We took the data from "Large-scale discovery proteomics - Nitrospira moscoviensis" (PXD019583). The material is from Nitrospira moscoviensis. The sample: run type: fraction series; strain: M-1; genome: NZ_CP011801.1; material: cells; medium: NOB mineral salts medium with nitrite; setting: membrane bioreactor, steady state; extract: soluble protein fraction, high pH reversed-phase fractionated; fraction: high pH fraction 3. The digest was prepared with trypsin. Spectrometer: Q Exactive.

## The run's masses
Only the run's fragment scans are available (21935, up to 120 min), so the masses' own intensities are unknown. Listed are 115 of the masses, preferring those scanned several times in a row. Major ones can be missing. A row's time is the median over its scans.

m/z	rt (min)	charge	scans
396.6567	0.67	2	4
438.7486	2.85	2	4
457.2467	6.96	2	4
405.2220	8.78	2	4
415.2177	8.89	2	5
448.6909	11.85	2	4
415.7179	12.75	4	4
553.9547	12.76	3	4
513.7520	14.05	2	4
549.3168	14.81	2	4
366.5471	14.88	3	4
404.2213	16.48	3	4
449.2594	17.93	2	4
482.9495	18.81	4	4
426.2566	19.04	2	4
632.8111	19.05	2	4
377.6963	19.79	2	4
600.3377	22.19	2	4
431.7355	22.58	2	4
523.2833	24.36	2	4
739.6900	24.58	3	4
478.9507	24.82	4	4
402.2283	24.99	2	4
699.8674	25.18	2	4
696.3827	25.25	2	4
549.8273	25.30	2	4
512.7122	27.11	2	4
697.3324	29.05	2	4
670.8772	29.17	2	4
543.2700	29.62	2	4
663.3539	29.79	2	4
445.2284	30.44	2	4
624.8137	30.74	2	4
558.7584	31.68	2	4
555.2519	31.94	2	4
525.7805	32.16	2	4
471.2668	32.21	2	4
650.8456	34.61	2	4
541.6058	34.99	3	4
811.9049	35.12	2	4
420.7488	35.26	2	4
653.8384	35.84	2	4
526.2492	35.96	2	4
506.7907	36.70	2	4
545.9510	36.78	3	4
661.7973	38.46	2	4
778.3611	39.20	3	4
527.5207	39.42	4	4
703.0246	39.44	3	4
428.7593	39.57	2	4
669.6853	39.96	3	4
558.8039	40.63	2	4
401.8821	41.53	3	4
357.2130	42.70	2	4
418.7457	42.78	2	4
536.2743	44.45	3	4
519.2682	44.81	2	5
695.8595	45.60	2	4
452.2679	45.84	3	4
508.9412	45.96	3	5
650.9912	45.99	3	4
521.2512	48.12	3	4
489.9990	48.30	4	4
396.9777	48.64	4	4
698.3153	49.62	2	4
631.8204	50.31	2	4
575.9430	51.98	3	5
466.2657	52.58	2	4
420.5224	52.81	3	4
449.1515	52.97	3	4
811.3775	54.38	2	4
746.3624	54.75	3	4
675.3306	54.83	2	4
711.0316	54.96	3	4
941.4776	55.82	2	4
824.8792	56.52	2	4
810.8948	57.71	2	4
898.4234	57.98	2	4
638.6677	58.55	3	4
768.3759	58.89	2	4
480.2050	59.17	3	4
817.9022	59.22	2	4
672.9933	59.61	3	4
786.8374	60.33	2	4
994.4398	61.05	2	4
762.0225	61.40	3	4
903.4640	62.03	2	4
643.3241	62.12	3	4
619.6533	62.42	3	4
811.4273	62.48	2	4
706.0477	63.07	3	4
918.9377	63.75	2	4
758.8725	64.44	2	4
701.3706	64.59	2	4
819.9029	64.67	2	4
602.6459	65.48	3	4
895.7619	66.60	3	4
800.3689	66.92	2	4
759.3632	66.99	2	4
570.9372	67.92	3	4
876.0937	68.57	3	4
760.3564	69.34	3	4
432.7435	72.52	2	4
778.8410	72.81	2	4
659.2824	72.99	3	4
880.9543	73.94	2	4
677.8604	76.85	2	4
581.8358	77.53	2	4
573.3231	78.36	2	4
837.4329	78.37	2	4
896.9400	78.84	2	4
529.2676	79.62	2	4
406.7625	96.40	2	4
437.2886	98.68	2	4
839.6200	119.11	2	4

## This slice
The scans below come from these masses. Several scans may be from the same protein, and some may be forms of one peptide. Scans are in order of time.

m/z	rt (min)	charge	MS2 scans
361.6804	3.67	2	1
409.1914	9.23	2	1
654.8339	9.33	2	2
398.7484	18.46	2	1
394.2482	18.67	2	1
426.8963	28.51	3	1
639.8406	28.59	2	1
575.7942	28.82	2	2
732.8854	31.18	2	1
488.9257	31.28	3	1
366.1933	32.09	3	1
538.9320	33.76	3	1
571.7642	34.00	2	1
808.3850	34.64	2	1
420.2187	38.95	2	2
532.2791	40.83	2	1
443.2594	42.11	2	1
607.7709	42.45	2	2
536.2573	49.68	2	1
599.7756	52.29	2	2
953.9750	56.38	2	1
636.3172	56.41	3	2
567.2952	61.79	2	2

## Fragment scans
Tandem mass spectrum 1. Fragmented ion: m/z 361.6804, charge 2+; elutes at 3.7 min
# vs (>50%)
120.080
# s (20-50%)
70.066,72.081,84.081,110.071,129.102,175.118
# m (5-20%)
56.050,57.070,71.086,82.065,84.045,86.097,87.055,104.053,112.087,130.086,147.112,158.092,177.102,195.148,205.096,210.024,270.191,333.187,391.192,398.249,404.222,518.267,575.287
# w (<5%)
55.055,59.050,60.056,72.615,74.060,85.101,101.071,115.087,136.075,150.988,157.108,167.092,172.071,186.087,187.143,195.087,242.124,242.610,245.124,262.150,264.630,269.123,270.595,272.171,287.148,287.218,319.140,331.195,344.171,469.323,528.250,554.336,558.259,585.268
Ranked matches: {"FGNAASR": 0.99}
Source protein: Cysteine desulfurase IscS (iscS, A0A0K2GIC1)
Identified fragments: 120.080 F immonium, 175.118 y1, 575.287 y6, 518.267 y5, 205.096 b2, 177.102 a2, 404.222 y4, 87.055 N immonium, 333.187 y3, 112.087 R-NH3 immonium, 158.092 y1-NH3, 558.259 y6-NH3, 262.150 y2, 245.124 y2-NH3, 319.140 b3, 157.108 y1-H2O

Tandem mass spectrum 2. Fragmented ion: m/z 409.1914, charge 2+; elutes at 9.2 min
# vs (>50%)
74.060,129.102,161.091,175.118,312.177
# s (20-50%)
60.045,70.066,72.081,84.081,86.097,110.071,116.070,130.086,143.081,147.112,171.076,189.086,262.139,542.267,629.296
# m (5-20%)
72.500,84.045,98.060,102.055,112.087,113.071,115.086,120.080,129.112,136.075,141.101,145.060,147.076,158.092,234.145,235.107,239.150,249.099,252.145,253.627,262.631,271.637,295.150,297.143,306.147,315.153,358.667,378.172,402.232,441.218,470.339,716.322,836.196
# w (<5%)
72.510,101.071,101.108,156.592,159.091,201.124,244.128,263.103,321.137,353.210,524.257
Ranked matches: {"TSSTEHR": 0.99}
Source protein: Cysteine desulfurase IscS (iscS, A0A0K2GIC1)
Identified fragments: 74.060 a1, 161.091 a2, 175.118 y1, 312.177 y2, 629.296 y5, 189.086 b2, 110.071 H immonium, 542.267 y4, 171.076 b2-H2O, 60.045 S immonium, 306.147 y5-H2O++, 441.218 y3, 716.322 y6, 84.045 E-H2O immonium, 112.087 R-NH3 immonium, 262.631 y4-H2O++, 358.667 y6++, 102.055 E immonium, 295.150 y2-NH3, 271.637 y4++, 158.092 y1-NH3, 129.112 R immonium, 315.153 y5++, 524.257 y4-H2O

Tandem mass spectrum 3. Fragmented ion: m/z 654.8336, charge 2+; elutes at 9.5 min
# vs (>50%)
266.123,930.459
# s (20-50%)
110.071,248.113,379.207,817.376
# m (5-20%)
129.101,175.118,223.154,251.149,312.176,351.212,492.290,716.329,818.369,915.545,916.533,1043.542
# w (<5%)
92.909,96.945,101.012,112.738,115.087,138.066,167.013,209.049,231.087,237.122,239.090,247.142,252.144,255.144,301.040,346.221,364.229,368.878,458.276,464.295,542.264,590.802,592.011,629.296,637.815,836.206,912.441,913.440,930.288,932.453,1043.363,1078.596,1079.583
Relative to scan 2, this peptide measures about 491.28 Da heavier. Shared peaks include scan 2's y1, y2, y4, y5 and y6.
Ranked matches: {"GAHIITSSTEHR": 0.99}
Source protein: Cysteine desulfurase IscS (iscS, A0A0K2GIC1)
Identified fragments: 266.123 b3, 930.459 y8, 110.071 H immonium, 817.376 y7, 379.207 b4, 248.113 b3-H2O, 1043.542 y9, 312.176 y2, 175.118 y1, 223.154 internal HI-CO, 351.212 a4, 716.329 y6, 251.149 internal HI, 492.290 b5, 913.440 y8-NH3, 629.296 y5, 464.295 a5, 912.441 y8-H2O, 590.802 y10++, 542.264 y4

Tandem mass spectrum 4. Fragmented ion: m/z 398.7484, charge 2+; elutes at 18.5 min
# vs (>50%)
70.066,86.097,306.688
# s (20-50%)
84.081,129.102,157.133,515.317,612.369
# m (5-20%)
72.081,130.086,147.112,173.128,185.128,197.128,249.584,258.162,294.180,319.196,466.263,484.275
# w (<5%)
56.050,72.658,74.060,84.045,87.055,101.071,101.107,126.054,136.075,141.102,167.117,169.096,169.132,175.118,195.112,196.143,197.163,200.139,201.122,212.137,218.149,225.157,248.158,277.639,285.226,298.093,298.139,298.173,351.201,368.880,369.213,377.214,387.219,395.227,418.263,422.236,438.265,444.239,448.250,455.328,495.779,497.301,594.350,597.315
Ranked matches: {"LAPPVTAK": 0.99}
Source protein: Carboxy-terminal-processing protease (ctpA, A0A0K2GG72)
Identified fragments: 86.097 L/I immonium, 70.066 P immonium, 306.688 y6++, 157.133 a2, 84.081 K-NH3 immonium, 515.317 y5, 129.102 y1-H2O, 612.369 y6, 185.128 b2, 72.081 V immonium, 147.112 y1, 258.162 y5++, 319.196 y3, 130.086 y1-NH3, 294.180 internal PPV, 466.263 internal PPVTA, 197.128 internal PV, 218.149 y2, 418.263 y4, 395.227 internal PPVT, 369.213 internal PVTA, 298.173 y6-NH3++, 195.112 internal PP, 169.096 internal AP, 141.102 internal AP-CO, 169.132 internal PV-CO, 201.122 y2-NH3, 497.301 y5-H2O, 200.139 y2-H2O, 74.060 T immonium, 101.107 K immonium, 167.117 b2-H2O

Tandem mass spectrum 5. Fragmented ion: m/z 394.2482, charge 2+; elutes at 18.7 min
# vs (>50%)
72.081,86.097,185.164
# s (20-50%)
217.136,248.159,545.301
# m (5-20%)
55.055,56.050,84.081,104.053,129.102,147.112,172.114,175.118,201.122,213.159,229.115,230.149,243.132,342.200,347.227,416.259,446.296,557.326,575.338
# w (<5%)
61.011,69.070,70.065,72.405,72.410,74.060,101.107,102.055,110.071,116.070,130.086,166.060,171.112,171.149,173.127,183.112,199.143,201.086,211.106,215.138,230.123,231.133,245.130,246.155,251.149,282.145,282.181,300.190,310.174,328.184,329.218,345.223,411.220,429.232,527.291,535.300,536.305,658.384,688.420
Ranked matches: {"VIEVVTK": 0.99}
Source protein: Cysteine desulfurase IscS (iscS, A0A0K2GIC1)
Identified fragments: 72.081 V immonium, 86.097 L/I immonium, 185.164 a2, 248.159 y2, 575.338 y5, 229.115 internal EV, 347.227 y3, 201.122 internal VT, 147.112 y1, 129.102 y1-H2O, 213.159 b2, 243.132 internal IE, 342.200 b3, 230.149 y2-H2O, 446.296 y4, 84.081 K-NH3 immonium, 557.326 y5-H2O, 328.184 internal EVV, 688.420 y6, 183.112 internal VT-H2O, 130.086 y1-NH3, 215.138 y4-NH3++, 310.174 internal EVV-H2O, 173.127 internal VT-CO, 211.106 internal EV-H2O, 74.060 T immonium, 429.232 internal EVVT, 329.218 y3-H2O, 101.107 K immonium, 300.190 internal VVT, 282.181 internal VVT-H2O, 171.149 internal VV-CO, 199.143 internal VV, 231.133 y2-NH3, 102.055 E immonium
Likely co-fragmented peptide: MIEAVAR/2 at m/z 395.22, with 175.118 y1, 245.130 b2, 246.155 y2, 345.223 y3, 416.259 y4, 545.301 y5, 658.384 y6

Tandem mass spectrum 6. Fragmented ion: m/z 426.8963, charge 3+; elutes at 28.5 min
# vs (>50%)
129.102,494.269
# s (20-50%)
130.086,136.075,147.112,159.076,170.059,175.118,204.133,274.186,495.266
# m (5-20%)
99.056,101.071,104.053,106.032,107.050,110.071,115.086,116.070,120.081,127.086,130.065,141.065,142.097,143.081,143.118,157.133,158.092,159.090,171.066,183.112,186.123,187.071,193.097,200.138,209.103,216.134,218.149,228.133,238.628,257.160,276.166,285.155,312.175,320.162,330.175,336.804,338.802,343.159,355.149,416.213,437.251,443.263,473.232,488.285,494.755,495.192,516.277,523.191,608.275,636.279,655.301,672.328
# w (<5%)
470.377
Ranked matches: {"SKNIDNLGYVR": 0.99}
Source protein: Carboxy-terminal-processing protease (ctpA, A0A0K2GG72)
Identified fragments: 494.269 y4, 136.075 Y immonium, 175.118 y1, 274.186 y2, 437.251 y3, 285.155 internal NLG, 257.160 y2-NH3, 158.092 y1-NH3, 216.134 b2, 672.328 b6, 330.175 b3, 443.263 b4, 343.159 internal NID, 655.301 b6-NH3

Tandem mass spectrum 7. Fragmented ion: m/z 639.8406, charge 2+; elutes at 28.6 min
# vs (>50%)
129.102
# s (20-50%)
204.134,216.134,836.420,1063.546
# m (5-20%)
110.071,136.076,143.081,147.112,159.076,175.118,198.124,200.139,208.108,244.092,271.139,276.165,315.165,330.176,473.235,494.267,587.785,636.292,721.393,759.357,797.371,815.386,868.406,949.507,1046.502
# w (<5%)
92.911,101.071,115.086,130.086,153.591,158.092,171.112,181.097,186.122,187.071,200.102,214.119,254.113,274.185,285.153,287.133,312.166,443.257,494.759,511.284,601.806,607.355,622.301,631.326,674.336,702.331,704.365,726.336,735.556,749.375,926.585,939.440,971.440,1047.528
Same neutral mass as scan 6, in a different charge state and at about the same time. Shared peaks include that scan's b2, b3, b4, y1, y2 and y4.
Ranked matches: {"SKNIDNLGYVR": 0.99}
Source protein: Carboxy-terminal-processing protease (ctpA, A0A0K2GG72)
Identified fragments: 1063.546 y9, 216.134 b2, 836.420 y7, 175.118 y1, 949.507 y8, 721.393 y6, 330.176 b3, 494.267 y4, 136.076 Y immonium, 198.124 b2-H2O, 312.166 b3-H2O, 274.185 y2, 607.355 y5, 443.257 b4, 631.326 precursor-NH3++, 704.365 y6-NH3, 285.153 internal NLG, 158.092 y1-NH3
Likely co-fragmented peptide: AAAQAAATFSDTR/2 at m/z 640.81, with 143.081 b2, 214.119 b3, 276.165 y2, 726.336 y6, 797.371 y7, 868.406 y8

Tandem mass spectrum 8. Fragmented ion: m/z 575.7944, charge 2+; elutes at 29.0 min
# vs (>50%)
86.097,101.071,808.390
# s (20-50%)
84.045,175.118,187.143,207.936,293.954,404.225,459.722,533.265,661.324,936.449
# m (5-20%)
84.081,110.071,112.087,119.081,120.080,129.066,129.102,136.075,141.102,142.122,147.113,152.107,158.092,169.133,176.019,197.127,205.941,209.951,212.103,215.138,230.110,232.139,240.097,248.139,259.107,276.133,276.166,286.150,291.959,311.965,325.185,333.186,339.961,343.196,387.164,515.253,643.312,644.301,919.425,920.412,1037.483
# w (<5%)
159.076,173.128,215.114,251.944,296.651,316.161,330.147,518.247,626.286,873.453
Ranked matches: {"LTQFQEATGR": 0.99}
Source protein: Carboxy-terminal-processing protease (ctpA, A0A0K2GG72)
Identified fragments: 86.097 L/I immonium, 808.390 y7, 101.071 Q immonium, 661.324 y6, 533.265 y5, 404.225 y4, 187.143 a2, 175.118 y1, 936.449 y8, 459.722 y8-H2O++, 84.045 E-H2O immonium, 197.127 b2-H2O, 230.110 internal TQ, 333.186 y3, 325.185 b3-H2O, 215.138 b2, 919.425 y8-NH3, 644.301 y6-NH3, 232.139 y2, 276.133 internal QF, 248.139 internal QF-CO, 120.080 F immonium, 158.092 y1-NH3, 343.196 b3, 212.103 internal TQ-H2O, 112.087 R-NH3 immonium, 643.312 y6-H2O, 515.253 y5-H2O, 215.114 y2-NH3, 159.076 internal TG, 316.161 y3-NH3

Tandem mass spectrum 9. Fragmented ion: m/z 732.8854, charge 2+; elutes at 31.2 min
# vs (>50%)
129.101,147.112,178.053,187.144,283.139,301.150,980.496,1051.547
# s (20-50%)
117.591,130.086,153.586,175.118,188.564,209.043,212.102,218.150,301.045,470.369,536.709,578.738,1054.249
Ranked matches: {"AGATIASGKDEVFAK": 0.90}
Source protein: Alanine dehydrogenase (ald, A0A0K2G9F4)
Identified fragments: 283.139 b4-H2O, 301.150 b4, 980.496 y9, 1051.547 y10, 129.101 y1-H2O, 147.112 y1, 130.086 y1-NH3, 218.150 y2

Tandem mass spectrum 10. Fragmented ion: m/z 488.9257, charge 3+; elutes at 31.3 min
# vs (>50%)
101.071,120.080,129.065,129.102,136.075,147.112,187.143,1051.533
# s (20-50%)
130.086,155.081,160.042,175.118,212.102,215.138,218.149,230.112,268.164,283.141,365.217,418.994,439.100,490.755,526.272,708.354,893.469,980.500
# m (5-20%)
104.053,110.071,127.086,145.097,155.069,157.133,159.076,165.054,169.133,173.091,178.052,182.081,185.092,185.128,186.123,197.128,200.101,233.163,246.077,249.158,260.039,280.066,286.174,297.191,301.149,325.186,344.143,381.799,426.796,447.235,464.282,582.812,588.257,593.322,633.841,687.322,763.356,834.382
The same neutral mass as scan 9, in a different charge state and at about the same time. Recurring here: scan 9's b4, y1, y2, y9 and y10.
Ranked matches: {"AGATIASGKDEVFAK": 0.99}
Source protein: Alanine dehydrogenase (ald, A0A0K2G9F4)
Identified fragments: 129.065 b2, 129.102 y1-H2O, 187.143 internal TI-CO, 147.112 y1, 1051.533 y10, 101.071 a2, 120.080 F immonium, 155.081 internal AT-H2O, 130.086 y1-NH3, 526.272 y10++, 218.149 y2, 215.138 internal TI, 230.112 internal GAT, 490.755 y9++, 980.500 y9, 268.164 internal ATI-H2O, 212.102 internal GAT-H2O, 365.217 y3, 283.141 b4-H2O, 708.354 y6, 893.469 y8, 200.101 b3, 173.091 internal AT, 301.149 b4, 447.235 y8++, 145.097 internal AT-CO, 593.322 y5, 185.128 internal IA, 197.128 internal TI-H2O, 344.143 internal DEV, 582.812 y11++, 157.133 internal IA-CO, 464.282 y4, 186.123 internal GK, 286.174 internal ATI, 159.076 internal AS

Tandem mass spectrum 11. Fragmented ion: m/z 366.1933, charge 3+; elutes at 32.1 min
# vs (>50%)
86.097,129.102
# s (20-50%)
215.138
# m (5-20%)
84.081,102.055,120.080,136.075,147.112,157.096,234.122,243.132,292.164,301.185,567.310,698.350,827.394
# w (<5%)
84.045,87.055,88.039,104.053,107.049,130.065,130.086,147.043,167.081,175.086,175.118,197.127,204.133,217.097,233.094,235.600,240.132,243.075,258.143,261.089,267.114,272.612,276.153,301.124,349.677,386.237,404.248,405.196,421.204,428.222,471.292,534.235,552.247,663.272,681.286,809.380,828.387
Ranked matches: {"GVLEMYKEK": 0.99}
Source protein: Cysteine desulfurase IscS (iscS, A0A0K2GIC1)
Identified fragments: 129.102 a2, 86.097 L/I immonium, 215.138 internal LE-CO, 84.081 K-NH3 immonium, 243.132 internal LE, 698.350 y5, 157.096 b2, 136.075 Y immonium, 292.164 internal YK, 827.394 y6, 567.310 y4, 147.112 y1, 102.055 E immonium, 258.143 y2-H2O, 404.248 y3, 276.153 y2, 405.196 y6-H2O++, 552.247 internal EMYK, 130.086 y1-NH3, 349.677 y5++, 84.045 E-H2O immonium, 104.053 M immonium, 809.380 y6-H2O, 421.204 internal YKE, 386.237 y3-H2O, 233.094 internal EM-CO, 261.089 internal EM

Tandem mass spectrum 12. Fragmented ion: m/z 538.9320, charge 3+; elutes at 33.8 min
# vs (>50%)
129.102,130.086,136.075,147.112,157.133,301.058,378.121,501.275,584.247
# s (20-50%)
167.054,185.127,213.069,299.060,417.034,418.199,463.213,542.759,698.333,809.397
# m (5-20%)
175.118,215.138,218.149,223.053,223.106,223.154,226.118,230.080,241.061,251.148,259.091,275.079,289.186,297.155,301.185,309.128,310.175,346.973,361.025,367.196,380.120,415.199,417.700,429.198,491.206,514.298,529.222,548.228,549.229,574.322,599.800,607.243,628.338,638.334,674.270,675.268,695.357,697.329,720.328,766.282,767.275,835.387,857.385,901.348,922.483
Ranked matches: {"ALEESYLNGHPTQR": 0.99}
Source protein: Cysteine desulfurase IscS (iscS, A0A0K2GIC1)
Identified fragments: 136.075 Y immonium, 157.133 a2, 501.275 y4, 185.127 b2, 809.397 y7, 175.118 y1, 695.357 y6, 922.483 y8, 309.128 internal NGH, 638.334 y5

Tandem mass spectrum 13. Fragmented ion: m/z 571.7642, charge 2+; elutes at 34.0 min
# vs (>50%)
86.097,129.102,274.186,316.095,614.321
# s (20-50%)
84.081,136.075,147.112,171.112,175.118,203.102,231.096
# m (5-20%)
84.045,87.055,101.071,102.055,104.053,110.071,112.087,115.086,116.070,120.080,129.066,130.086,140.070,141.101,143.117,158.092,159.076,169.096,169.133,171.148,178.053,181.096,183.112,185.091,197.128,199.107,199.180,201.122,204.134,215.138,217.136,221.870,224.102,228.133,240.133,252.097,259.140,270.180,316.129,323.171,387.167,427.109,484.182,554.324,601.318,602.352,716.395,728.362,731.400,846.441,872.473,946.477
Ranked matches: {"[-17.0265]-QGM[+15.9949]VNPQDVR": 0.99}
Source protein: Cysteine desulfurase IscS (iscS, A0A0K2GIC1)
Identified fragments: 316.095 b3, 614.321 y5, 274.186 y2, 175.118 y1, 101.071 Q immonium, 84.045 a1, 728.362 y6, 158.092 y1-NH3, 104.053 M immonium, 252.097 b3-CH4SO, 112.087 R-NH3 immonium, 87.055 N immonium

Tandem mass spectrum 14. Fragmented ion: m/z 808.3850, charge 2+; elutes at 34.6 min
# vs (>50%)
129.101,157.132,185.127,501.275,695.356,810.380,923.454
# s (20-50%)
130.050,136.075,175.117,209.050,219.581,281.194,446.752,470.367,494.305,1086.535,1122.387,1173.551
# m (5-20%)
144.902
Relative to scan 12, the neutral mass is about 0.98 Da heavier. Shared peaks include scan 12's b2, y1, y4 and y6. Moved by the same mass: scan 12's y7 to 810.380, y8 to 923.454.
Ranked matches: {"ALEESYLN[+0.9840]GHPTQR": 0.99}
Source protein: Cysteine desulfurase IscS (iscS, A0A0K2GIC1)
Identified fragments: 695.356 y6, 501.275 y4, 157.132 a2, 185.127 b2, 810.380 y7, 923.454 y8, 1173.551 y10, 136.075 Y immonium, 1086.535 y9, 175.117 y1

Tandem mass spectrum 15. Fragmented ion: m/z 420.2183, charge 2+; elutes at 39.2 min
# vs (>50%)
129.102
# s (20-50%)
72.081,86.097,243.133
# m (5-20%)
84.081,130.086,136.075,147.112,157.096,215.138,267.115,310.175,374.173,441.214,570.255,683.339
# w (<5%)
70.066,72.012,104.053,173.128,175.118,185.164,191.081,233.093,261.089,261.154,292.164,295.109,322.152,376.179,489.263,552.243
Relative to scan 11, this peptide measures about 257.14 Da lighter. Shared peaks include that scan's b2 and y1. Shifted by that mass: that scan's y4 to 310.175 (y2 here), y5 to 441.214 (y3 here), y6 to 570.255 (y4 here).
Ranked matches: {"GVLEMYK": 0.99}
Source protein: Cysteine desulfurase IscS (iscS, A0A0K2GIC1)
Identified fragments: 129.102 a2, 86.097 L/I immonium, 72.081 V immonium, 243.133 internal LE, 147.112 y1, 157.096 b2, 310.175 y2, 136.075 Y immonium, 441.214 y3, 683.339 y5, 570.255 y4, 215.138 internal LE-CO, 374.173 internal LEM, 84.081 K-NH3 immonium, 130.086 y1-NH3, 267.115 internal MY-CO, 261.089 internal EM, 104.053 M immonium, 292.164 y2-H2O, 552.243 y4-H2O, 295.109 internal MY, 233.093 internal EM-CO

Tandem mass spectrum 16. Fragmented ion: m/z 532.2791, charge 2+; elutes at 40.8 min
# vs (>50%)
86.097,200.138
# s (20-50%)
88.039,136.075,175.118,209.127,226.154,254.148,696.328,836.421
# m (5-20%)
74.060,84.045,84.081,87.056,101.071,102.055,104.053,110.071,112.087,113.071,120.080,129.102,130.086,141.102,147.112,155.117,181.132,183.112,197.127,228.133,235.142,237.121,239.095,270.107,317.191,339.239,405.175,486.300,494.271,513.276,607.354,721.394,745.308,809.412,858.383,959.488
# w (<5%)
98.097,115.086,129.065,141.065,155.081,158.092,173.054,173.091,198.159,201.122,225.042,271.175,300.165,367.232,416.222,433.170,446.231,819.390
Compared with scan 7, this peptide measures about 215.12 Da lighter. Recurring here: scan 7's y1, y4, y5, y6 and y7. Shifted by that mass: that scan's b4 to 228.133 (b2 here).
Ranked matches: {"NIDNLGYVR": 0.99}
Source protein: Carboxy-terminal-processing protease (ctpA, A0A0K2GG72)
Identified fragments: 86.097 L/I immonium, 200.138 a2, 136.075 Y immonium, 175.118 y1, 88.039 D immonium, 836.421 y7, 494.271 y4, 721.394 y6, 228.133 b2, 607.354 y5, 87.056 a1, 112.087 R-NH3 immonium, 158.092 y1-NH3, 819.390 y7-NH3

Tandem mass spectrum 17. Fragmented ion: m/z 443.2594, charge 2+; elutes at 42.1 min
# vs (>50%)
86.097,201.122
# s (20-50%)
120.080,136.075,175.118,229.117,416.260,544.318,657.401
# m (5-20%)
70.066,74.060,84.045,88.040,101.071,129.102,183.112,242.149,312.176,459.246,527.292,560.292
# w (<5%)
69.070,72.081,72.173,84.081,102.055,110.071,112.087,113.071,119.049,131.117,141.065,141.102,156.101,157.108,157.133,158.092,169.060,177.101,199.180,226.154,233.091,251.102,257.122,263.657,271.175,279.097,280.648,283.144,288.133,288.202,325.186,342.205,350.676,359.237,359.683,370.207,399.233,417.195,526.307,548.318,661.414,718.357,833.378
Ranked matches: {"DLIQGAIR": 0.99}
Source protein: Carboxy-terminal-processing protease (ctpA, A0A0K2GG72)
Identified fragments: 86.097 L/I immonium, 201.122 a2, 544.318 y5, 416.260 y4, 229.117 b2, 175.118 y1, 657.401 y6, 84.045 Q-NH3 immonium, 242.149 internal IQ, 88.040 a1, 101.071 Q immonium, 271.175 y2-NH3, 158.092 y1-NH3, 288.202 y2, 257.122 internal QGA, 342.205 b3, 112.087 R-NH3 immonium, 370.207 internal IQGA, 359.237 y3, 399.233 y4-NH3, 157.108 y1-H2O

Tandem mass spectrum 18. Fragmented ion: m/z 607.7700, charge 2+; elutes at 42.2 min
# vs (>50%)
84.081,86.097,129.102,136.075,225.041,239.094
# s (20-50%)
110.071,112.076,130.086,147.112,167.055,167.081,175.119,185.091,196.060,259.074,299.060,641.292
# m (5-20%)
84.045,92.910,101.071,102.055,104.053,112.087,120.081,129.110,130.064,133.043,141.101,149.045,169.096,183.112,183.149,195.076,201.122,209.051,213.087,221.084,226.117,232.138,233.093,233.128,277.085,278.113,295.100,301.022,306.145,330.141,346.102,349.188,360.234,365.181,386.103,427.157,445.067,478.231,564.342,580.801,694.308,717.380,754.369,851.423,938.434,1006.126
Ranked matches: {"EM[+15.9949]SPLYEMAK": 0.99}
Source protein: Cysteine desulfurase IscS (iscS, A0A0K2GIC1)
Identified fragments: 86.097 L/I immonium, 136.075 Y immonium, 129.102 y1-H2O, 84.081 K-NH3 immonium, 259.074 b2-H2O, 147.112 y1, 130.086 y1-NH3, 641.292 y5, 201.122 y2-NH3, 851.423 y7, 104.053 M immonium, 213.087 b2-CH4SO, 102.055 a1, 478.231 y4, 346.102 b3-H2O, 84.045 E-H2O immonium, 277.085 b2, 349.188 y3, 754.369 y6

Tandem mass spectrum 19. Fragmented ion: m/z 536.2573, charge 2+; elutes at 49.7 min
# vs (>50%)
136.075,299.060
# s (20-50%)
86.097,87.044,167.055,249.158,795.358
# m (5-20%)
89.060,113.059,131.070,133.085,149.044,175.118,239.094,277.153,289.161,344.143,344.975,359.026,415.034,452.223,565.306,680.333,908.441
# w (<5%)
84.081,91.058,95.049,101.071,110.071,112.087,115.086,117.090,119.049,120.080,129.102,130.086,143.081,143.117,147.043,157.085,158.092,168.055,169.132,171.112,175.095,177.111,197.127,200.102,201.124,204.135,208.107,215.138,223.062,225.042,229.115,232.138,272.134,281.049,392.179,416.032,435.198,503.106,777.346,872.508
Ranked matches: {"YLDDLYGGR": 0.99}
Source protein: Alanine dehydrogenase (ald, A0A0K2G9F4)
Identified fragments: 136.075 Y immonium, 249.158 a2, 86.097 L/I immonium, 795.358 y7, 565.306 y5, 680.333 y6, 452.223 y4, 289.161 y3, 344.143 internal LDD, 175.118 y1, 908.441 y8, 277.153 b2, 201.124 internal LD-CO, 435.198 y4-NH3, 272.134 y3-NH3, 158.092 y1-NH3, 112.087 R-NH3 immonium, 229.115 internal LD, 392.179 b3, 232.138 y2, 777.346 y7-H2O

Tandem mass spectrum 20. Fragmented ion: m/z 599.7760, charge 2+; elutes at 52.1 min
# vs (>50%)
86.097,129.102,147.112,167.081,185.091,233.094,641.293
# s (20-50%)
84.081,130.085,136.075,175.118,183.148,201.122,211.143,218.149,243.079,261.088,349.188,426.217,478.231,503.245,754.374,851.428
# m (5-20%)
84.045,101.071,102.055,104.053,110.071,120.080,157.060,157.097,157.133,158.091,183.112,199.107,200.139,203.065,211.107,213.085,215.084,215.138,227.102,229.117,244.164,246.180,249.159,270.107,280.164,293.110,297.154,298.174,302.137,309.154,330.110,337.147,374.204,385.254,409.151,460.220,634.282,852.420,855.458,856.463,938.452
Relative to scan 18, this peptide measures about 15.99 Da lighter. Shared peaks include that scan's y1, y3, y4, y5, y6 and y7.
Ranked matches: {"EMSPLYEMAK": 0.99}
Source protein: Cysteine desulfurase IscS (iscS, A0A0K2GIC1)
Identified fragments: 86.097 L/I immonium, 185.091 internal SP, 129.102 y1-H2O, 233.094 a2, 641.293 y5, 167.081 internal SP-H2O, 147.112 y1, 183.148 internal PL-CO, 84.081 K-NH3 immonium, 136.075 Y immonium, 349.188 y3, 426.217 y7++, 478.231 y4, 851.428 y7, 754.374 y6, 211.143 internal PL, 130.085 y1-NH3, 503.245 internal PLYE, 218.149 y2, 261.088 b2, 201.122 y2-NH3, 243.079 b2-H2O, 293.110 internal YE, 102.055 a1, 84.045 E-H2O immonium, 157.097 internal SP-CO, 104.053 M immonium, 330.110 b3-H2O, 938.452 y8, 374.204 internal PLY, 460.220 y4-H2O, 200.139 y2-H2O, 298.174 internal SPL, 280.164 internal SPL-H2O, 634.282 internal PLYEM

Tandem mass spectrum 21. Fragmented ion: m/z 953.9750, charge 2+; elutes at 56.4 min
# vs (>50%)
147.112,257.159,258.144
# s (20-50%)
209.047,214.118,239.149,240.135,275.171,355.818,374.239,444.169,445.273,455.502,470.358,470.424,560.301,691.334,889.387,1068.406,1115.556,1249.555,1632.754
Ranked matches: {"VNDDTTKDLTLMDAVQK": 0.99}
Source protein: Carboxy-terminal-processing protease (ctpA, A0A0K2GG72)
Identified fragments: 257.159 y2-H2O, 258.144 y2-NH3, 147.112 y1, 275.171 y2, 445.273 y4, 374.239 y3, 560.301 y5, 889.387 b8, 444.169 b4, 214.118 b2, 691.334 y6, 1632.754 b15, 1115.556 y10-H2O

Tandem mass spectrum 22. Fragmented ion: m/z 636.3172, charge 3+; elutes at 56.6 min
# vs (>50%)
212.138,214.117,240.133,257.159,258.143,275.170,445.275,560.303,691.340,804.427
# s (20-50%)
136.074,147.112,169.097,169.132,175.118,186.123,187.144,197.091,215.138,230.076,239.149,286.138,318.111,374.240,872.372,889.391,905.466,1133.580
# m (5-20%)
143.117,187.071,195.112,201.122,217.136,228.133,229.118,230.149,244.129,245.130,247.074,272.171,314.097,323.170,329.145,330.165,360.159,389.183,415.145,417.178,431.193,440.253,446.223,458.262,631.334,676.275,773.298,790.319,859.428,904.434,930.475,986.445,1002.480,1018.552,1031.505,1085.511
Same neutral mass as scan 21, at another charge and at about the same time. Recurring here: that scan's b2, b8, y1, y2, y3, y4, y5 and y6.
Ranked matches: {"VNDDTTKDLTLMDAVQK": 0.99}
Source protein: Carboxy-terminal-processing protease (ctpA, A0A0K2GG72)
Identified fragments: 258.143 y2-NH3, 691.340 y6, 560.303 y5, 275.170 y2, 212.138 internal TK-H2O, 214.117 b2, 257.159 y2-H2O, 804.427 y7, 445.275 y4, 905.466 y8, 147.112 y1, 187.144 internal LT-CO, 318.111 internal MDA, 197.091 b2-NH3, 374.240 y3, 1133.580 y10, 230.076 internal ND, 889.391 b8, 186.123 a2, 215.138 internal LT, 872.372 b8-NH3, 286.138 internal DAV, 1018.552 y9, 247.074 internal MD, 228.133 internal VQ, 904.434 y16++, 230.149 internal TK, 217.136 internal LM-CO, 201.122 internal DL-CO, 458.262 internal TKDL, 417.178 internal MDAV, 1085.511 b10-H2O, 431.193 internal LMDA, 631.334 y11++, 446.223 internal DTTK, 330.165 internal DLT, 360.159 internal LMD, 187.071 internal DA, 229.118 internal DL, 245.130 internal LM, 329.145 b3, 1002.480 b9, 244.129 internal KD

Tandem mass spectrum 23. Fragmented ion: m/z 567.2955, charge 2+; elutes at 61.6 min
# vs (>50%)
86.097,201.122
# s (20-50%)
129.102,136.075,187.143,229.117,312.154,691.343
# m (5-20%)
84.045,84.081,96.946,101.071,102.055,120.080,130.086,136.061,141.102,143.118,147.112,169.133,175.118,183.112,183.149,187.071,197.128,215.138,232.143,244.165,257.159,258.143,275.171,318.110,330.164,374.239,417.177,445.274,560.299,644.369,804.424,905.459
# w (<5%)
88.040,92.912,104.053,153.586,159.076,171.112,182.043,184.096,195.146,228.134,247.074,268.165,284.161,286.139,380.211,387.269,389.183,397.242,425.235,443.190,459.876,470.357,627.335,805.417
Against scan 22, this peptide measures about 773.35 Da lighter. Shared peaks include that scan's y1, y2, y3, y4, y5, y6 and y7.
Ranked matches: {"DLTLMDAVQK": 0.99}
Source protein: Carboxy-terminal-processing protease (ctpA, A0A0K2GG72)
Identified fragments: 201.122 a2, 86.097 L/I immonium, 229.117 b2, 187.143 internal LT-CO, 129.102 y1-H2O, 691.343 y6, 312.154 b3-H2O, 147.112 y1, 258.143 y2-NH3, 84.081 K-NH3 immonium, 275.171 y2, 560.299 y5, 101.071 Q immonium, 84.045 Q-NH3 immonium, 215.138 internal LT, 330.164 b3, 318.110 internal MDA, 257.159 y2-H2O, 130.086 y1-NH3, 374.239 y3, 804.424 y7, 445.274 y4, 143.118 internal AV-CO, 417.177 internal MDAV, 187.071 internal DA, 197.128 internal LT-H2O, 247.074 internal MD, 228.134 internal VQ, 88.040 a1, 104.053 M immonium, 159.076 internal DA-CO, 286.139 internal DAV, 425.235 b4-H2O, 171.112 internal AV

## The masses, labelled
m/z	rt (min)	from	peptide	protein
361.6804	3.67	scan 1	FGNAASR	iscS
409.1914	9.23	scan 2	TSSTEHR	iscS
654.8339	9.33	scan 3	GAHIITSSTEHR	iscS
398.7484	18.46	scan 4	LAPPVTAK	ctpA
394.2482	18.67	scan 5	VIEVVTK	iscS
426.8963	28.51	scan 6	SKNIDNLGYVR	ctpA
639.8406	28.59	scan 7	SKNIDNLGYVR	ctpA
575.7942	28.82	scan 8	LTQFQEATGR	ctpA
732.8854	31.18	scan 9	AGATIASGKDEVFAK	ald
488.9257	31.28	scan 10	AGATIASGKDEVFAK	ald
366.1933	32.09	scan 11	GVLEMYKEK	iscS
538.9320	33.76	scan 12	ALEESYLNGHPTQR	iscS
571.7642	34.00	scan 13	[-17.0265]-QGM[+15.9949]VNPQDVR	iscS
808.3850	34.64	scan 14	ALEESYLN[+0.9840]GHPTQR	iscS
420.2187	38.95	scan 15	GVLEMYK	iscS
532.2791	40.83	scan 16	NIDNLGYVR	ctpA
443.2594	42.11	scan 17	DLIQGAIR	ctpA
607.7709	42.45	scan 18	EM[+15.9949]SPLYEMAK	iscS
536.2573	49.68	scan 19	YLDDLYGGR	ald
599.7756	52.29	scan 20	EMSPLYEMAK	iscS
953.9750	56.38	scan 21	VNDDTTKDLTLMDAVQK	ctpA
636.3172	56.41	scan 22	VNDDTTKDLTLMDAVQK	ctpA
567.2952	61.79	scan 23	DLTLMDAVQK	ctpA

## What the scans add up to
- Scans 1, 2, 3, 5, 11, 12, 13, 14, 15, 18 and 20: 9 peptides of Cysteine desulfurase IscS (iscS, A0A0K2GIC1). These scans cover residues 31-37, 83-103, 128-137, 284-297, 374-380 and 383-392 of its 405 residues.
- Scans 4, 6, 7, 8, 16, 17, 21, 22 and 23: 7 peptides of Carboxy-terminal-processing protease (ctpA, A0A0K2GG72). These scans cover residues 65-72, 140-156, 194-214 and 364-371 of its 442 residues.
- Scans 9, 10 and 19: 2 peptides of Alanine dehydrogenase (ald, A0A0K2G9F4). These scans cover residues 53-67 and 206-214 of its 367 residues.